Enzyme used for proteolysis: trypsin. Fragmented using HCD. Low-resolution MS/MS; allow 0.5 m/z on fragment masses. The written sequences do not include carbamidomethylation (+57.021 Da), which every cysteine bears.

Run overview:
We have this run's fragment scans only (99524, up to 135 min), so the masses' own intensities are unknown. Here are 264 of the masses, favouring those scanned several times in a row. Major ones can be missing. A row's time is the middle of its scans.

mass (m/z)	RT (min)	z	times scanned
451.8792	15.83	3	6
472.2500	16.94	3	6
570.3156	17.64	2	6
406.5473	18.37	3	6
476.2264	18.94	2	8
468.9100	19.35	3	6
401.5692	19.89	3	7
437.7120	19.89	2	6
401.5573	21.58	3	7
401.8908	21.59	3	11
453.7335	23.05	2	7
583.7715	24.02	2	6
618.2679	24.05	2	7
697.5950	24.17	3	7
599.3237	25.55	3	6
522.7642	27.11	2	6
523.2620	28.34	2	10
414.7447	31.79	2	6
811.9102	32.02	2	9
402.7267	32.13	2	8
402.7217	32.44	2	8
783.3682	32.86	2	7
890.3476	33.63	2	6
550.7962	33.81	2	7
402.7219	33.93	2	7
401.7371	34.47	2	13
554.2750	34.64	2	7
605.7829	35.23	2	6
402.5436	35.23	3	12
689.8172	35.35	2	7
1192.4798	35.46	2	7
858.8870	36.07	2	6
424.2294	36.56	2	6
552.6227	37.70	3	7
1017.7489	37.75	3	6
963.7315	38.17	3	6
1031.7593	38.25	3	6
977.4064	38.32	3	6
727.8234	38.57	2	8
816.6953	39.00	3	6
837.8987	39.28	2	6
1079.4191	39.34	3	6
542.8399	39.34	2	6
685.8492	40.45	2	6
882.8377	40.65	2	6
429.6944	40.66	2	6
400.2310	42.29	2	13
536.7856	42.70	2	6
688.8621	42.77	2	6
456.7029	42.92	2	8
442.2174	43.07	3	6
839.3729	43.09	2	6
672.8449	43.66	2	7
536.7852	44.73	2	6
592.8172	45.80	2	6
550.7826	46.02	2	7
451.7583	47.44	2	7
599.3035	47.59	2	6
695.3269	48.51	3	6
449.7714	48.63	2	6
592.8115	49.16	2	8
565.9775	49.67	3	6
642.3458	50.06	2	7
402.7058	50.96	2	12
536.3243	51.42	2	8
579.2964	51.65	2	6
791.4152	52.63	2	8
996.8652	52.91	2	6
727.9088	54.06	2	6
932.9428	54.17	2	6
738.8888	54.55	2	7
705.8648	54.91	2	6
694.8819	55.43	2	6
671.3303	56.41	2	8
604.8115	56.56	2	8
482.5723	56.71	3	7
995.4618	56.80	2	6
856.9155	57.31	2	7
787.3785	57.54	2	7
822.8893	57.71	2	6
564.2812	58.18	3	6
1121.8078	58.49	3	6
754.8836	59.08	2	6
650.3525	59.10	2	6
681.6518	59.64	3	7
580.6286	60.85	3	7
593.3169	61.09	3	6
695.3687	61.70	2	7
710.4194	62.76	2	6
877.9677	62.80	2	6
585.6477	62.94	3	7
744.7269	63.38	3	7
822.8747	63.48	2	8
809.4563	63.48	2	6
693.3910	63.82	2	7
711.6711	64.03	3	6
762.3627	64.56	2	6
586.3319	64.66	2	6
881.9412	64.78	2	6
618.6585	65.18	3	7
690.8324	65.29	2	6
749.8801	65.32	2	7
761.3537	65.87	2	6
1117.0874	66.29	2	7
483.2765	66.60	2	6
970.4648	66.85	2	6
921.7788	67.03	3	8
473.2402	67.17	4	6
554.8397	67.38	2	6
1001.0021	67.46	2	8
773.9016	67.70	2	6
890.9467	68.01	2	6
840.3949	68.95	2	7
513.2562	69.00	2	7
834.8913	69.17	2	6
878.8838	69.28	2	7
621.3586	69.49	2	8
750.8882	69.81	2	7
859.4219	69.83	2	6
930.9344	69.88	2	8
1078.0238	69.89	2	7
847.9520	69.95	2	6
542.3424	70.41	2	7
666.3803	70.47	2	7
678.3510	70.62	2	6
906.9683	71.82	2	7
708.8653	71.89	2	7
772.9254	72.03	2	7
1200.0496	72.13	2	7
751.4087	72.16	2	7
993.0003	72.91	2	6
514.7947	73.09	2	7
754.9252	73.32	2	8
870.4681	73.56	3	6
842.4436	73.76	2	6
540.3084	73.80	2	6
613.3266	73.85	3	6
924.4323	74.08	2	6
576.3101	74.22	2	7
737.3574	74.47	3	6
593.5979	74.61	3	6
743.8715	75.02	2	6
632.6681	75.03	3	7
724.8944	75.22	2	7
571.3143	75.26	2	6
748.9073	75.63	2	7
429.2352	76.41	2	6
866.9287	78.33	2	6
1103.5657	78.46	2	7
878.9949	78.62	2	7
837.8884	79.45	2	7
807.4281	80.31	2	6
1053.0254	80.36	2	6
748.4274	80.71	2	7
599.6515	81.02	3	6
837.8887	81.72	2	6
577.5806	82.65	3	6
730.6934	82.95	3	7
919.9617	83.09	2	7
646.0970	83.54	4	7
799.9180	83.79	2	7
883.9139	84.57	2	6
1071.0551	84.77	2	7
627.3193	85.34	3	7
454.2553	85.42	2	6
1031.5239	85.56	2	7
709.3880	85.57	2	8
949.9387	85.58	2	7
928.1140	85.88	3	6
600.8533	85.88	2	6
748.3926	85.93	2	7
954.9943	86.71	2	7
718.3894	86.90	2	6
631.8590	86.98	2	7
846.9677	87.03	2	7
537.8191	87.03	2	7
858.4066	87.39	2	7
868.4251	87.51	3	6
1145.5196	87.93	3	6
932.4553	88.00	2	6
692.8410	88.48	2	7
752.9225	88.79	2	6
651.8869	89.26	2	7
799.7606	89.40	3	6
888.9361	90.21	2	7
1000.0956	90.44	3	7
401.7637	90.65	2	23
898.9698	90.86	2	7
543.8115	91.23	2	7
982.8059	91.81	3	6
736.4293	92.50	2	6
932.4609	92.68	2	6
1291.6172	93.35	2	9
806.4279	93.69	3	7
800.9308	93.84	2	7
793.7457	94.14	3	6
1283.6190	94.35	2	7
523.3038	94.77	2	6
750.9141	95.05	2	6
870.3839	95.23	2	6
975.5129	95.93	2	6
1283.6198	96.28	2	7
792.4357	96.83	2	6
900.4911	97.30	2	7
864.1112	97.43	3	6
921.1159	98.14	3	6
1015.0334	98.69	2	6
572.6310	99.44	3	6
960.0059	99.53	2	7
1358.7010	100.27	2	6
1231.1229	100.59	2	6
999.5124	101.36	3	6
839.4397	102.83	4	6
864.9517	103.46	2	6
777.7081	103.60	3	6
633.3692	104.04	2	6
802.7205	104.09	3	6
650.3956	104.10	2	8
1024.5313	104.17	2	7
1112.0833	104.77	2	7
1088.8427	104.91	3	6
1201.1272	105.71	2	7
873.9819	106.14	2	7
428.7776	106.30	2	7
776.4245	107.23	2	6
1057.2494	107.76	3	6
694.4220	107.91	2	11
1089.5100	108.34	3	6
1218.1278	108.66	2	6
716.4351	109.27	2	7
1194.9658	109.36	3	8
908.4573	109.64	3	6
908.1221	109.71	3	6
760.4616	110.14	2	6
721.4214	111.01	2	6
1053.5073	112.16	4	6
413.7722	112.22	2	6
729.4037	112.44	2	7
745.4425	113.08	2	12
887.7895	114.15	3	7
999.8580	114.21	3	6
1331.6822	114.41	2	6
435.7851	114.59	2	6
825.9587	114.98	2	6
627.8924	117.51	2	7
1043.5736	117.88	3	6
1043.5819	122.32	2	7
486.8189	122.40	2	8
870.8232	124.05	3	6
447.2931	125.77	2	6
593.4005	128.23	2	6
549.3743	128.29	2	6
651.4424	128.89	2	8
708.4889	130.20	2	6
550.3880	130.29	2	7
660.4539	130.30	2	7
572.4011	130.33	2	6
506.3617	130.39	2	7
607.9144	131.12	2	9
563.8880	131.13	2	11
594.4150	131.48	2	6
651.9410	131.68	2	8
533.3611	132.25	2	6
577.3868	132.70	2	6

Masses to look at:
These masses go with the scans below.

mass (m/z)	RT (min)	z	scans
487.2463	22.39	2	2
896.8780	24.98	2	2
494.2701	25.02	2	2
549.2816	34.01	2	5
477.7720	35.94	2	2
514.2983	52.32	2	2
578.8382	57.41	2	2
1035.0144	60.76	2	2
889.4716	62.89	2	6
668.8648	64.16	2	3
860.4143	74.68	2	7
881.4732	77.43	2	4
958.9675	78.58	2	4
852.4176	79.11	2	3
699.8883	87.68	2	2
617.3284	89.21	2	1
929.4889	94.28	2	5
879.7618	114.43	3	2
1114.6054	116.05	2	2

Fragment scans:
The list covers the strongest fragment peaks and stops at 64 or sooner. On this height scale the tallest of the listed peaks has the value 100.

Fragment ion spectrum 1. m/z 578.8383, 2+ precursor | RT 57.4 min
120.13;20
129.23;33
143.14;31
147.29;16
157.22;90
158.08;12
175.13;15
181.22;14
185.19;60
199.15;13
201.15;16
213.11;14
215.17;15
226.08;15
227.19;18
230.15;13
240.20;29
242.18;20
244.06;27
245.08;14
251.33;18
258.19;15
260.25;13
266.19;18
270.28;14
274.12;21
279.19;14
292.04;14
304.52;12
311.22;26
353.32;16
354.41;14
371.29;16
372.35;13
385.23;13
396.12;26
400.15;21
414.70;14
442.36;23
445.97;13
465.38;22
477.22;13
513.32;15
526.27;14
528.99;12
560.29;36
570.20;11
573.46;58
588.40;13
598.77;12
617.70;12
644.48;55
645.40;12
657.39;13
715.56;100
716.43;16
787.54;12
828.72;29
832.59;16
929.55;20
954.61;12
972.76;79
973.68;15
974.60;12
Candidate: AIGSLAAPTISR, 0.99
Assignments: 715.56: y7, 157.22: a2 or y1-H2O, 972.76: y10, 185.19: b2, 573.46: y5, 644.48: y6, 828.72: y8, 311.22: b4-H2O, 442.36: b5, 242.18: b3, 716.43: y7 isotope, 175.13: y1, 513.32: b6, 973.68: y10 isotope, 645.40: y6 isotope, 570.20: precursor-H2O++

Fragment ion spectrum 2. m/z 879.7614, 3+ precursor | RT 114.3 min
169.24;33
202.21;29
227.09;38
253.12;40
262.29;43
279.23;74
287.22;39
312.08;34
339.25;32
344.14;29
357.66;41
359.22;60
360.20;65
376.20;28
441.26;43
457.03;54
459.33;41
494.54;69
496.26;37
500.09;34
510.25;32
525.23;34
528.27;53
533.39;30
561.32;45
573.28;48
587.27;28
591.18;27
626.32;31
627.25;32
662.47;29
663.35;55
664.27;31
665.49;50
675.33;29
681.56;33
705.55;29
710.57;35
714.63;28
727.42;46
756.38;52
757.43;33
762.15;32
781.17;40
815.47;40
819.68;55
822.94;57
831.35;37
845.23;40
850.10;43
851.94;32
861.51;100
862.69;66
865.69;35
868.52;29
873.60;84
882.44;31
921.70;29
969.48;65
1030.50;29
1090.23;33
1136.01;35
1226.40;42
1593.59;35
Candidate: none found

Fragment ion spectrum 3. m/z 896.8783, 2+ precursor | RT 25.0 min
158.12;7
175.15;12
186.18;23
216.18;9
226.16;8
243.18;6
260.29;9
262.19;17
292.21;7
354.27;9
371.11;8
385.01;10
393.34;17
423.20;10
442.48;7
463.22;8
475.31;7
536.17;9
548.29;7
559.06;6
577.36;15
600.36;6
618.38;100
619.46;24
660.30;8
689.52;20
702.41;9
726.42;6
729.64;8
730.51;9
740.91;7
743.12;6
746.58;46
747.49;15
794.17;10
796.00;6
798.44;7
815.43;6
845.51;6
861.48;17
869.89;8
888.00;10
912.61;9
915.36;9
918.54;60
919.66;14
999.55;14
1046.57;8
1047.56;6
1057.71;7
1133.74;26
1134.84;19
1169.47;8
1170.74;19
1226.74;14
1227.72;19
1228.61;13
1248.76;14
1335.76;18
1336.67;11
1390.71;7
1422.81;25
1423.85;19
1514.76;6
Candidate: NAGQSSDSQGN(deam)GAPQMSR, 0.98
Assignments: 618.38: y5, 918.54: y9, 746.58: y7, 1133.74: y11, 1422.81: y14, 619.46: y5 isotope, 186.18: b2, 689.52: y6, 1134.84: y11 isotope, 1423.85: y14 isotope, 1335.76: y13, 262.19: y2, 393.34: y3, 861.48: y8, 1248.76: y12, 919.66: y9 isotope, 175.15: y1, 1336.67: y13 isotope, 888.00: precursor-H2O++, 354.27: b4-NH3, 915.36: b10-NH3, 730.51: b8-NH3, 1046.57: y10, 660.30: b7, 371.11: b4, 226.16: b3-NH3, 243.18: b3, 600.36: y5-H2O, 1514.76: b16-NH3

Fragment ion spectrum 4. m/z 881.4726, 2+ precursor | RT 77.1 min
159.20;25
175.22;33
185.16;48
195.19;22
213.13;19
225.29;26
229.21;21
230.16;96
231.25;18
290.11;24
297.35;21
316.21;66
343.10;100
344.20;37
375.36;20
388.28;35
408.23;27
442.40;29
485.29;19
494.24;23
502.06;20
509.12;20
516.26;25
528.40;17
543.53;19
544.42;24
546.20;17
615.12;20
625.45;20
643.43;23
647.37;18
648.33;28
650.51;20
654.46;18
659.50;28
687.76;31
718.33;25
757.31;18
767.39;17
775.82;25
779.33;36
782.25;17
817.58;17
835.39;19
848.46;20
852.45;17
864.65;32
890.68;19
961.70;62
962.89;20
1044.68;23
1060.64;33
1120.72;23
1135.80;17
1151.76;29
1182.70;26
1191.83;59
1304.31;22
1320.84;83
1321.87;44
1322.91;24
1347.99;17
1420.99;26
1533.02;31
Candidate: TQLVEMVADQTGLTKK, 0.99
Assignments: 343.10: b3, 230.16: b2, 1320.84: y12, 961.70: y9, 1191.83: y11, 1321.87: y12 isotope, 1060.64: y10, 1533.02: y14, 442.40: b4, 775.82: y7, 962.89: y9 isotope, 543.53: a5, 890.68: y8, 213.13: b2-NH3, 647.37: y6, 767.39: y14++, 528.40: y5-H2O

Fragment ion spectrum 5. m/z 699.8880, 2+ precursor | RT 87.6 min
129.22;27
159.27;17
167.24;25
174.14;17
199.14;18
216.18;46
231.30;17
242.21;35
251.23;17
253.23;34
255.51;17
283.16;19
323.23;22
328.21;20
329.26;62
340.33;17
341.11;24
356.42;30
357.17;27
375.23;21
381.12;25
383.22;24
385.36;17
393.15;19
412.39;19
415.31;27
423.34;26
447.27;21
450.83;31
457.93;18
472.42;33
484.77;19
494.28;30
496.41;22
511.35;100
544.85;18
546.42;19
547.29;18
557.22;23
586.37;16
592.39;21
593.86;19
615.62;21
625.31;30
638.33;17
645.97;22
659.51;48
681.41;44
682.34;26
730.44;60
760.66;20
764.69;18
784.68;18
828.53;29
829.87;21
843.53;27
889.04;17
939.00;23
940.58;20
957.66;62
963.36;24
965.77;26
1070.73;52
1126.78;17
Candidate: NTLLNLALQEGGR, 0.99
Assignments: 329.26: b3, 957.66: y9, 730.44: y7, 1070.73: y10, 659.51: y6, 216.18: b2, 843.53: y8, 592.39: y11++, 940.58: y9-NH3, 546.42: y5, 199.14: b2-NH3

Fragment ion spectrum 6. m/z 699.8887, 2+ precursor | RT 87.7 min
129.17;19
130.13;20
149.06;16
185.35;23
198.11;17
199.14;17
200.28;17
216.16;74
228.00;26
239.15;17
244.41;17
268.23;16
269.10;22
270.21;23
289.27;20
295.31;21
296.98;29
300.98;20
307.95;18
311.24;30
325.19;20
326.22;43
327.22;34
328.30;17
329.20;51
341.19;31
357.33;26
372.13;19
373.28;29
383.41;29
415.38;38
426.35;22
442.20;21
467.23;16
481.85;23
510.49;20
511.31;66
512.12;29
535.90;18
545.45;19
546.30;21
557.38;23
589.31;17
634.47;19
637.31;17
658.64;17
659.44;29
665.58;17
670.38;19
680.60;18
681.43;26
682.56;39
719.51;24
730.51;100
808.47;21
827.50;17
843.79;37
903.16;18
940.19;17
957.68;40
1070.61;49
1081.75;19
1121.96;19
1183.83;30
Same precursor as scan 5 and at about the same time. The peaks in common include scan 5's b2, b3, y5, y6, y7, y8, y9 and y10.
Candidate: NTLLNLALQEGGR, 0.99
Assignments: 730.51: y7, 216.16: b2, 329.20: b3, 1070.61: y10, 957.68: y9, 843.79: y8, 311.24: b3-H2O, 1183.83: y11, 659.44: y6, 442.20: b4, 546.30: y5, 289.27: y3, 535.90: y10++, 199.14: b2-NH3, 198.11: b2-H2O

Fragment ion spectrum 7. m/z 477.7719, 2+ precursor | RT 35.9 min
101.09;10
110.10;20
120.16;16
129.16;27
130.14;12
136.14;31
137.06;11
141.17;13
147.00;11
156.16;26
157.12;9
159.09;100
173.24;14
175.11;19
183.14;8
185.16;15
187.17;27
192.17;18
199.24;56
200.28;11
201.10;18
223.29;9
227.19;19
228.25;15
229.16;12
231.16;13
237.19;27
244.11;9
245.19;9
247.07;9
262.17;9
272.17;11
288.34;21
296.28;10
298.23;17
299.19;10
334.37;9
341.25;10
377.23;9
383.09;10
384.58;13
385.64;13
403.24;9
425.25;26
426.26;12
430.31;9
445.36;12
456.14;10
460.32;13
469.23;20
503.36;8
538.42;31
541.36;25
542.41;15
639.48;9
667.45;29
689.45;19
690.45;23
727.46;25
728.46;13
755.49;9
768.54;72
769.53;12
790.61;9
Candidate: SVTELHLR, 0.99
Assignments: 159.09: a2, 768.54: y6, 538.42: y4, 667.45: y5 or b6, 187.17: b2, 425.25: y3, 288.34: y2 or b3, 110.10: immonium H, 175.11: y1, 769.53: y6 isotope, 334.37: y5++ or b6++

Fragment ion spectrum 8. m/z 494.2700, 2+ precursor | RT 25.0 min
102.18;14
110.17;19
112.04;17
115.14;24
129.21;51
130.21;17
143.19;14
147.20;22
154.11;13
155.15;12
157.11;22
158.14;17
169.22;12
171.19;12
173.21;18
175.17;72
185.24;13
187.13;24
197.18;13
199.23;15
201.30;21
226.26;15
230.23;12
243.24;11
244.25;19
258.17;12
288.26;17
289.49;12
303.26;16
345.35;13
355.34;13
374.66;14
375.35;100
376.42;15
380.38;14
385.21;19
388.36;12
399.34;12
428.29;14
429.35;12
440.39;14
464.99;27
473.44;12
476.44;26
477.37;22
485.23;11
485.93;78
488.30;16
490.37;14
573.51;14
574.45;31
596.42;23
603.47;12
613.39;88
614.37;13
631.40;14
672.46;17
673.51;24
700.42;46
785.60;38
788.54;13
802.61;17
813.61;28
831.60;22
Candidate: RNNLDSLR, 0.99
Assignments: 375.35: y3, 613.39: b5, 175.17: y1, 129.21: a1, 700.42: b6, 831.60: y7, 385.21: b3, 288.26: y2, 376.42: y3 isotope, 490.37: y4, 614.37: b5 isotope, 603.47: y5, 243.24: a2

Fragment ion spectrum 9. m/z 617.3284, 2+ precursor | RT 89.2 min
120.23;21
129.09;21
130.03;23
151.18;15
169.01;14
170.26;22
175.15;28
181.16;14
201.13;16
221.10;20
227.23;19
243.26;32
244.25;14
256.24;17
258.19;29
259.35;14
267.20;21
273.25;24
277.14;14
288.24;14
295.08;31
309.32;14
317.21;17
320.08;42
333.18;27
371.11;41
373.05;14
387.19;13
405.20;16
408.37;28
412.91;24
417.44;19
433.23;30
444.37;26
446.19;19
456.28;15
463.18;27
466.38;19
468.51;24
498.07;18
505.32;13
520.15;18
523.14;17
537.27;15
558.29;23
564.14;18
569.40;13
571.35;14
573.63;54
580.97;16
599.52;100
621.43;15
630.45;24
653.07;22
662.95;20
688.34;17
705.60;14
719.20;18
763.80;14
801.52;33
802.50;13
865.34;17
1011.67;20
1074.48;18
Candidate: FGDLLDEGVLR, 0.99
Assignments: 573.63: y5, 320.08: b3, 801.52: y7, 433.23: b4, 175.15: y1, 444.37: y4, 688.34: y6, 405.20: a4, 288.24: y2, 802.50: y7 isotope, 387.19: y3

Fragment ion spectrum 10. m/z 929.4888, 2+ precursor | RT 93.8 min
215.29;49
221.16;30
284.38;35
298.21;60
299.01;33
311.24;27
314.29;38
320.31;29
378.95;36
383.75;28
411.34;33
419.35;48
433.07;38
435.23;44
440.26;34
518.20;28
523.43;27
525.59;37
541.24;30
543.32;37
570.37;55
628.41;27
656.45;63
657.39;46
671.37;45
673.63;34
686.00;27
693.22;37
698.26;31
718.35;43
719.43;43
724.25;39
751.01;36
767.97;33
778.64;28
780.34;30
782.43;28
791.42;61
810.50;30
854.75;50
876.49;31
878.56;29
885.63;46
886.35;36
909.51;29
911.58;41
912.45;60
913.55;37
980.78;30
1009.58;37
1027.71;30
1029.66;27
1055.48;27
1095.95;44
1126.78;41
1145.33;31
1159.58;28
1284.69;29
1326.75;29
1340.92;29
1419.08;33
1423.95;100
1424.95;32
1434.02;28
Candidate: YGLTPAEVDQLTGPALGR, 0.99
Assignments: 1423.95: y14, 912.45: y9, 570.37: y6, 671.37: y7, 435.23: b4, 1126.78: y11, 913.55: y9 isotope, 1424.95: y14 isotope, 221.16: b2, 810.50: y16-H2O++, 1027.71: y10, 1326.75: y13, 1159.58: a11, 628.41: y12++

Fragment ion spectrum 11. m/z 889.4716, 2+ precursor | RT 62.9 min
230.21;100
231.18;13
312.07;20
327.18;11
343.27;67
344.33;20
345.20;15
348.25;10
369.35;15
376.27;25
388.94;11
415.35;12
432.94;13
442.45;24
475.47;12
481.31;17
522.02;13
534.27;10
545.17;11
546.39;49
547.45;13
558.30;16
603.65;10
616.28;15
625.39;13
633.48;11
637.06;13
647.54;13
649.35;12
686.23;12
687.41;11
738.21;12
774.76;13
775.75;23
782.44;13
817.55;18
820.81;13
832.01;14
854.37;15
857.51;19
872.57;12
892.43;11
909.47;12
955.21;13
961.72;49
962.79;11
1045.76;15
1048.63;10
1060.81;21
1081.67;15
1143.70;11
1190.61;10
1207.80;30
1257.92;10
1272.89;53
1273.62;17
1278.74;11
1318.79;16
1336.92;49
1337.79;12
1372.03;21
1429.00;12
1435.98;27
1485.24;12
Relative to scan 4, the neutral mass is about 16.00 Da heavier. Shared peaks include that scan's b2, b3, b4, y6, y7, y9 and y10. Shifted by that mass: scan 4's y11 to 1207.80, y12 to 1336.92.
Candidate: TQLVEM(ox)VADQTGLTKK, 0.99
Assignments: 230.21: b2, 343.27: b3, 1336.92: y12, 961.72: y9, 546.39: y5, 1207.80: y11, 1435.98: y13, 376.27: y3, 442.45: b4, 775.75: y7, 1060.81: y10, 817.55: b7, 1318.79: y12-H2O, 647.54: y6, 547.45: y5 isotope, 1337.79: y12 isotope, 872.57: y8-H2O, 962.79: y9 isotope

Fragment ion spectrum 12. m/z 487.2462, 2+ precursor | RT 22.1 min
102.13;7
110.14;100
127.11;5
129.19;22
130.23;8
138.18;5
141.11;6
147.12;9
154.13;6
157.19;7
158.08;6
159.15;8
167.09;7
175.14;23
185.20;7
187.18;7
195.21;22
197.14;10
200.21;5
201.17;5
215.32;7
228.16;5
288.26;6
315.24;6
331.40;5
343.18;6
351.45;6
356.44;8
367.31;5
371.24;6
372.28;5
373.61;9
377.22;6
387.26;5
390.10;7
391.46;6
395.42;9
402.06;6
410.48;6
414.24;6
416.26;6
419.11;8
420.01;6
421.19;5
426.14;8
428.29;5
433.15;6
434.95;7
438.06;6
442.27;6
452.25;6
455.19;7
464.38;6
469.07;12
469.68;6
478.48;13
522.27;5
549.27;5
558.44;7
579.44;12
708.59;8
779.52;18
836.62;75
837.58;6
Candidate: HGAEYQLR, 0.99
Assignments: 836.62: y7, 175.14: y1, 195.21: b2, 779.52: y6, 478.48: precursor-H2O++, 579.44: y4, 395.42: b4, 708.59: y5, 157.19: y1-H2O, 558.44: b5, 837.58: y7 isotope, 377.22: b4-H2O, 416.26: y3, 288.26: y2

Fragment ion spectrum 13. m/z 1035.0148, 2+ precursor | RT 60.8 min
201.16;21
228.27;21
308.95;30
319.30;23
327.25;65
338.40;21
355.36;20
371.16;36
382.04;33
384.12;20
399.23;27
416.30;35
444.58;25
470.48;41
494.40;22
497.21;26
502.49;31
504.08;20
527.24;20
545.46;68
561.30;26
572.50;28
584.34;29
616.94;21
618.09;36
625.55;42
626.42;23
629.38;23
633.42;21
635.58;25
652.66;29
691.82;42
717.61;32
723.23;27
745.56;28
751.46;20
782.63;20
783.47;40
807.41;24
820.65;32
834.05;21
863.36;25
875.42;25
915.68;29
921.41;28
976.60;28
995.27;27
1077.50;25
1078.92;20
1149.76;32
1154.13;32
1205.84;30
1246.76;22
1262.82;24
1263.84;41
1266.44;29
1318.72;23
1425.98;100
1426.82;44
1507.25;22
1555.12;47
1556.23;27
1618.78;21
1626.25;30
Candidate: VSGTVAEYGGATQMTAPTVTK, 0.99
Assignments: 1425.98: y14, 545.46: y5, 327.25: b4-H2O, 1555.12: y15, 1426.82: y14 isotope, 717.61: y7, 1626.25: y16, 1205.84: y12, 976.60: y9, 921.41: b10, 1556.23: y15 isotope, 863.36: y17++, 444.58: b5, 1262.82: y13, 807.41: b8

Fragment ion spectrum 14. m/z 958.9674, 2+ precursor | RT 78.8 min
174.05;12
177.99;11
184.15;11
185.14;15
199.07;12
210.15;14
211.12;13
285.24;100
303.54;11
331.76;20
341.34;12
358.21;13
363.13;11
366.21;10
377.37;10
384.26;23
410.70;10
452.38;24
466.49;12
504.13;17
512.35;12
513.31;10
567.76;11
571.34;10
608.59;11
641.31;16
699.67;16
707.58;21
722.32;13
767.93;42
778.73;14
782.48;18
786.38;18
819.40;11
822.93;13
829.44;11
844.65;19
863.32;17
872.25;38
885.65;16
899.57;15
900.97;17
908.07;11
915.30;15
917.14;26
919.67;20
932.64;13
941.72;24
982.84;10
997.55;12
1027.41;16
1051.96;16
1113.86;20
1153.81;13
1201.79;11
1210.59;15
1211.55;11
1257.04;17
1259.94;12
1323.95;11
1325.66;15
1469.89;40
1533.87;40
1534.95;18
Candidate: GVQVPLIGGDGM(ox)DSDELAK, 0.90
Assignments: 285.24: b3, 1533.87: y15, 872.25: y17-H2O++, 384.26: b4, 707.58: b7, 919.67: b10-NH3, 1534.95: y15 isotope, 1210.59: y12, 1325.66: b14-NH3, 1211.55: y12 isotope, 366.21: b4-H2O

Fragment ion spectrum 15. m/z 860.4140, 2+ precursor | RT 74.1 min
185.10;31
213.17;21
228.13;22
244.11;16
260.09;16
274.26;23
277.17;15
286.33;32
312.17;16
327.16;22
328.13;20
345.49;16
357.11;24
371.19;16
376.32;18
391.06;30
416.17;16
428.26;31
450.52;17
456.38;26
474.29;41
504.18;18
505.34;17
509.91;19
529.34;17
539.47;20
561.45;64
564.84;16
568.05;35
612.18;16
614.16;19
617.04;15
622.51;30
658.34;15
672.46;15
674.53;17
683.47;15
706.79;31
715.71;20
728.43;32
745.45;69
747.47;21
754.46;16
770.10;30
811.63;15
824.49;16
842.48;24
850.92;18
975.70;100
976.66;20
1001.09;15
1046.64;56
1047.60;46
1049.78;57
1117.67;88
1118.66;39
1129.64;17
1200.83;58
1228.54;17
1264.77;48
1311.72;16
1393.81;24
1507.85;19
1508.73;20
Candidate: VLNEM(ox)AADDALSEAVR, 0.99
Assignments: 975.70: y9, 1117.67: y11, 745.45: y7 or b7, 561.45: y5, 1046.64: y10, 1264.77: y12, 1047.60: y10 isotope, 474.29: y4, 1118.66: y11 isotope, 728.43: b7-NH3, 185.10: a2, 456.38: b4, 842.48: b8-H2O or y8-H2O, 1393.81: y13, 274.26: y2, 327.16: b3, 213.17: b2, 1508.73: y14 isotope, 976.66: y9 isotope, 1507.85: y14, 1228.54: b12-H2O, 674.53: y6 or b6, 345.49: y3, 754.46: y14++

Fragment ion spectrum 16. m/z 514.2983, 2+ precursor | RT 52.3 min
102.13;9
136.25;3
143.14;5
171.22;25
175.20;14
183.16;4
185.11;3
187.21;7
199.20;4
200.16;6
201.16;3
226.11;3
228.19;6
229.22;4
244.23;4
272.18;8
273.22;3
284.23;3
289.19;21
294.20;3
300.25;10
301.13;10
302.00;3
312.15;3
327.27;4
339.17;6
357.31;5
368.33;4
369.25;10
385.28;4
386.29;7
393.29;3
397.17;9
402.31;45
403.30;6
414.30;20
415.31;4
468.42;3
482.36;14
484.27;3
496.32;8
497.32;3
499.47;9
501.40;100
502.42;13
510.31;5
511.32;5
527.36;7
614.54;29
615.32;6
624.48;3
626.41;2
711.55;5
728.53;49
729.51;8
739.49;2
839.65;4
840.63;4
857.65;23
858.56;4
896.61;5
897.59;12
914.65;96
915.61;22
Candidate: IGENIVLNR, 0.99
Assignments: 501.40: y4, 914.65: y8, 728.53: y6, 402.31: y3, 614.54: y5, 171.22: b2, 857.65: y7, 915.61: y8 isotope, 289.19: y2, 414.30: b4, 175.20: y1, 502.42: y4 isotope, 897.59: y8-NH3, 300.25: b3, 397.17: b4-NH3, 272.18: a3 or y2-NH3, 729.51: y6 isotope, 386.29: a4, 527.36: b5, 403.30: y3 isotope, 143.14: a2, 896.61: y8-H2O, 510.31: b5-NH3, 858.56: y7 isotope, 385.28: y3-NH3, 415.31: b4 isotope, 839.65: y7-H2O, 739.49: b7, 626.41: b6

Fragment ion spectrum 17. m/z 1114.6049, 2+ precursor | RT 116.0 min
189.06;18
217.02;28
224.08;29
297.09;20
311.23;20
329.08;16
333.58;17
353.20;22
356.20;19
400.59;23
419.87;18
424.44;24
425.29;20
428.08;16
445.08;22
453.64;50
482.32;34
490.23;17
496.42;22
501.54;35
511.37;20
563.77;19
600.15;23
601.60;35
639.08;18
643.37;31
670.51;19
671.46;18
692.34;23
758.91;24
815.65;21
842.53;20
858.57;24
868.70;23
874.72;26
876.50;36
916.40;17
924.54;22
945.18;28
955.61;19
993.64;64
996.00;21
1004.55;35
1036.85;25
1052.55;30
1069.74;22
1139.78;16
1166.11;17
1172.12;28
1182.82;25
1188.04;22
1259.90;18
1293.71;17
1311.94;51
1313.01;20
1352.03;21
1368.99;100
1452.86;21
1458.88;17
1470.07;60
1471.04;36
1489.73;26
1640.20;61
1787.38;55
Candidate: AVASLFGLTGELNTALNAGPVGR, 0.99
Assignments: 1368.99: y14, 1640.20: y17, 1470.07: y15, 1787.38: y18, 1311.94: y13, 1471.04: y15 isotope, 1182.82: y12, 424.44: b5-H2O, 1069.74: y11, 1352.03: y14-NH3, 1313.01: y13 isotope, 842.53: b9-H2O, 311.23: b4-H2O, 670.51: y7, 955.61: y10

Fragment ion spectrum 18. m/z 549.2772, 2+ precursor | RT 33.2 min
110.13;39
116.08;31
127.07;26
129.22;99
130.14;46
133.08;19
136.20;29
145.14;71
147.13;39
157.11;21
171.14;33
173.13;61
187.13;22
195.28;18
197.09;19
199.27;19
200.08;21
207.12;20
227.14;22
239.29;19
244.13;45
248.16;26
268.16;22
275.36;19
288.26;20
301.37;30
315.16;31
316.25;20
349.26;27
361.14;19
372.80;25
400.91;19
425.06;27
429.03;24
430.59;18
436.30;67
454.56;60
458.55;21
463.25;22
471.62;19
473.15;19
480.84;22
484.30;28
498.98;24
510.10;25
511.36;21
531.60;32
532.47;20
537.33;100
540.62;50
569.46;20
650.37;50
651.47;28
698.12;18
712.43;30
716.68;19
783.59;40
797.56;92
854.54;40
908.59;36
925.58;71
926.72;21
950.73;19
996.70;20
Candidate: TAQFITSSDK, 0.99
Assignments: 537.33: y5, 129.22: y1-H2O, 797.56: y7, 145.14: a2, 925.58: y8, 436.30: y4, 173.13: b2, 650.37: y6, 540.62: precursor-H2O++, 147.13: y1, 301.37: b3, 651.47: y6 isotope, 349.26: y3, 498.98: y9++, 926.72: y8 isotope, 996.70: y9

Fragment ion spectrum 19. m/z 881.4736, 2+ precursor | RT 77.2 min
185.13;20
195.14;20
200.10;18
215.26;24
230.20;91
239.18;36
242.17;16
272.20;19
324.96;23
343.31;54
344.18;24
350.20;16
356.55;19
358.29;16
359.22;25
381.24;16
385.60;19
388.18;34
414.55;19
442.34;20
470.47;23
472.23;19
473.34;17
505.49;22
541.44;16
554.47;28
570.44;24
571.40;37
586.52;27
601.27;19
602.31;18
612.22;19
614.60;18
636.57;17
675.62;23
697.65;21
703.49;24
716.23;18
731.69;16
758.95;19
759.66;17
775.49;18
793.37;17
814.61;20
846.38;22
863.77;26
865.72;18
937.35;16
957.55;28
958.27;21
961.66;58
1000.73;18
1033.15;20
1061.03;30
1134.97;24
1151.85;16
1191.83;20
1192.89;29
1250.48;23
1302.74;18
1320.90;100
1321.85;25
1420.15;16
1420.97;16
Same precursor as scan 4 and at about the same time. The peaks in common include scan 4's b2, b3, b4, y7, y9, y11 and y12.
Candidate: TQLVEMVADQTGLTKK, 0.90
Assignments: 1320.90: y12, 230.20: b2, 961.66: y9, 343.31: b3, 571.40: b5, 554.47: b5-NH3, 1321.85: y12 isotope, 1191.83: y11, 442.34: b4, 1302.74: y12-H2O, 775.49: y7

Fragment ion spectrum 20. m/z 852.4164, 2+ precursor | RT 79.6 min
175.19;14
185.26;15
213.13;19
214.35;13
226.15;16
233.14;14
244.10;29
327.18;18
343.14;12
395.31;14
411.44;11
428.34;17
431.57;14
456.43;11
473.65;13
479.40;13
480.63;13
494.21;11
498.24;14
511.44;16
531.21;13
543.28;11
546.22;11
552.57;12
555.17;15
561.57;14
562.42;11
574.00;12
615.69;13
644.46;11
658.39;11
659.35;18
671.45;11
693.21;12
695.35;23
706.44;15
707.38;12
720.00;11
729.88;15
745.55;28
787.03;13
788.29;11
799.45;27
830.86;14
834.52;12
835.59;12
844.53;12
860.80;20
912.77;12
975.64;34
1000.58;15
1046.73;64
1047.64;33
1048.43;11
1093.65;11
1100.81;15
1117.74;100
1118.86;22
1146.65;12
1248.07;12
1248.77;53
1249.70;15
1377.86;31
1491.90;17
Compared with scan 15, this peptide measures about 16.00 Da lighter. Recurring here: that scan's b4, y5, y9, y10 and y11. Moved by the same mass: that scan's y12 to 1248.77, y13 to 1377.86, y14 to 1491.90.
Candidate: VLNEMAADDALSEAVR, 0.99
Assignments: 1117.74: y11, 1046.73: y10, 1248.77: y12, 975.64: y9, 1047.64: y10 isotope, 1377.86: y13, 745.55: y7, 1118.86: y11 isotope, 1491.90: y14, 428.34: a4, 185.26: a2, 1249.70: y12 isotope, 561.57: y5, 175.19: y1, 844.53: b8, 658.39: b6, 456.43: b4

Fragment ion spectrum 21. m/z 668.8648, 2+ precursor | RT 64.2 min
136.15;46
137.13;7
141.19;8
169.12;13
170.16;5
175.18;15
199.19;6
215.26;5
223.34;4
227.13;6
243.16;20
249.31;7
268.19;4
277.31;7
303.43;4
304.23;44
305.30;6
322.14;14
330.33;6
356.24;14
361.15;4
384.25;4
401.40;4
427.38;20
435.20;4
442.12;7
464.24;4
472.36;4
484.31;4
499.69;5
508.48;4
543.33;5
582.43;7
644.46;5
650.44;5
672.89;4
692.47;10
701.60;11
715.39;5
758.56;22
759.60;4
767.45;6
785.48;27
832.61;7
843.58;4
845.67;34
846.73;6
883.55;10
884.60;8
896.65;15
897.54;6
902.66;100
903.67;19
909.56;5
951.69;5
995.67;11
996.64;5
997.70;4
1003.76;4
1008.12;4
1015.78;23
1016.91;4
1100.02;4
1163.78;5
Candidate: GTYLGSGGTAAILR, 0.99
Assignments: 902.66: y10, 136.15: immonium Y, 304.23: b3-H2O, 845.67: y9, 1015.78: y11, 758.56: y8, 903.67: y10 isotope, 175.18: y1, 322.14: b3, 701.60: y7, 141.19: b2-H2O, 846.73: y9 isotope, 644.46: y6, 543.33: y5, 464.24: a5, 472.36: y4, 435.20: b4, 1016.91: y11 isotope, 508.48: y11++, 401.40: y3, 759.60: y8 isotope

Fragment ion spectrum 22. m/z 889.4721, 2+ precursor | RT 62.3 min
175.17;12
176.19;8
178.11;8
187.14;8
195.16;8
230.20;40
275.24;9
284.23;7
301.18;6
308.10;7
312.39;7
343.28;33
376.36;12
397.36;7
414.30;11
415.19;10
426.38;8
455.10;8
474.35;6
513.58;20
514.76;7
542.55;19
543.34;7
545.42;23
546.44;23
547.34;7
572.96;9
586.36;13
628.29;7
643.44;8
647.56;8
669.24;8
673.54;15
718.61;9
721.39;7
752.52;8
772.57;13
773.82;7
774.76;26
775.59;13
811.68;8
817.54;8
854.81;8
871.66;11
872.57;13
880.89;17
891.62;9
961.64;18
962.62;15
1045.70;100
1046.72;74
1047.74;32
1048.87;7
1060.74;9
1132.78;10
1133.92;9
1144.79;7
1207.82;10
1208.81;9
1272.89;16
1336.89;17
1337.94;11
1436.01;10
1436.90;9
The same precursor as scan 11. The peaks in common include scan 11's y5, y6, y7, y9, y10, y11, y12 and y13.
Candidate: TQLVEM(ox)VADQTGLTKK, 0.99
Assignments: 230.20: b2, 343.28: b3, 546.44: y5, 961.64: y9, 1336.89: y12, 880.89: precursor-H2O++, 775.59: y7, 872.57: y8-H2O, 376.36: y3, 1337.94: y12 isotope, 414.30: a4, 1207.82: y11, 1436.01: y13, 1436.90: y13 isotope, 1208.81: y11 isotope, 718.61: y13++ or b6, 275.24: y2, 1060.74: y10, 817.54: b7, 647.56: y6, 547.34: y5 isotope

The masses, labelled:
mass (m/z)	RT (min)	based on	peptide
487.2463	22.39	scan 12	HGAEYQLR
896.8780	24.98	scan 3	NAGQSSDSQGN(deam)GAPQMSR
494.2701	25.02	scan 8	RNNLDSLR
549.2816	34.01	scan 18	TAQFITSSDK
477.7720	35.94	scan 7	SVTELHLR
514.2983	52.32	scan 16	IGENIVLNR
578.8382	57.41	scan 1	AIGSLAAPTISR
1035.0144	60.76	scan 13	VSGTVAEYGGATQMTAPTVTK
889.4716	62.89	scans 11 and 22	TQLVEM(ox)VADQTGLTKK
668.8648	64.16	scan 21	GTYLGSGGTAAILR
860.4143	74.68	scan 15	VLNEM(ox)AADDALSEAVR
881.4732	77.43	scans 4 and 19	TQLVEMVADQTGLTKK
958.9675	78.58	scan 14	GVQVPLIGGDGM(ox)DSDELAK
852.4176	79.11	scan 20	VLNEMAADDALSEAVR
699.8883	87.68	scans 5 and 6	NTLLNLALQEGGR
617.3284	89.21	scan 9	FGDLLDEGVLR
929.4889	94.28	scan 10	YGLTPAEVDQLTGPALGR
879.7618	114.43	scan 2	unlabelled
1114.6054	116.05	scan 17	AVASLFGLTGELNTALNAGPVGR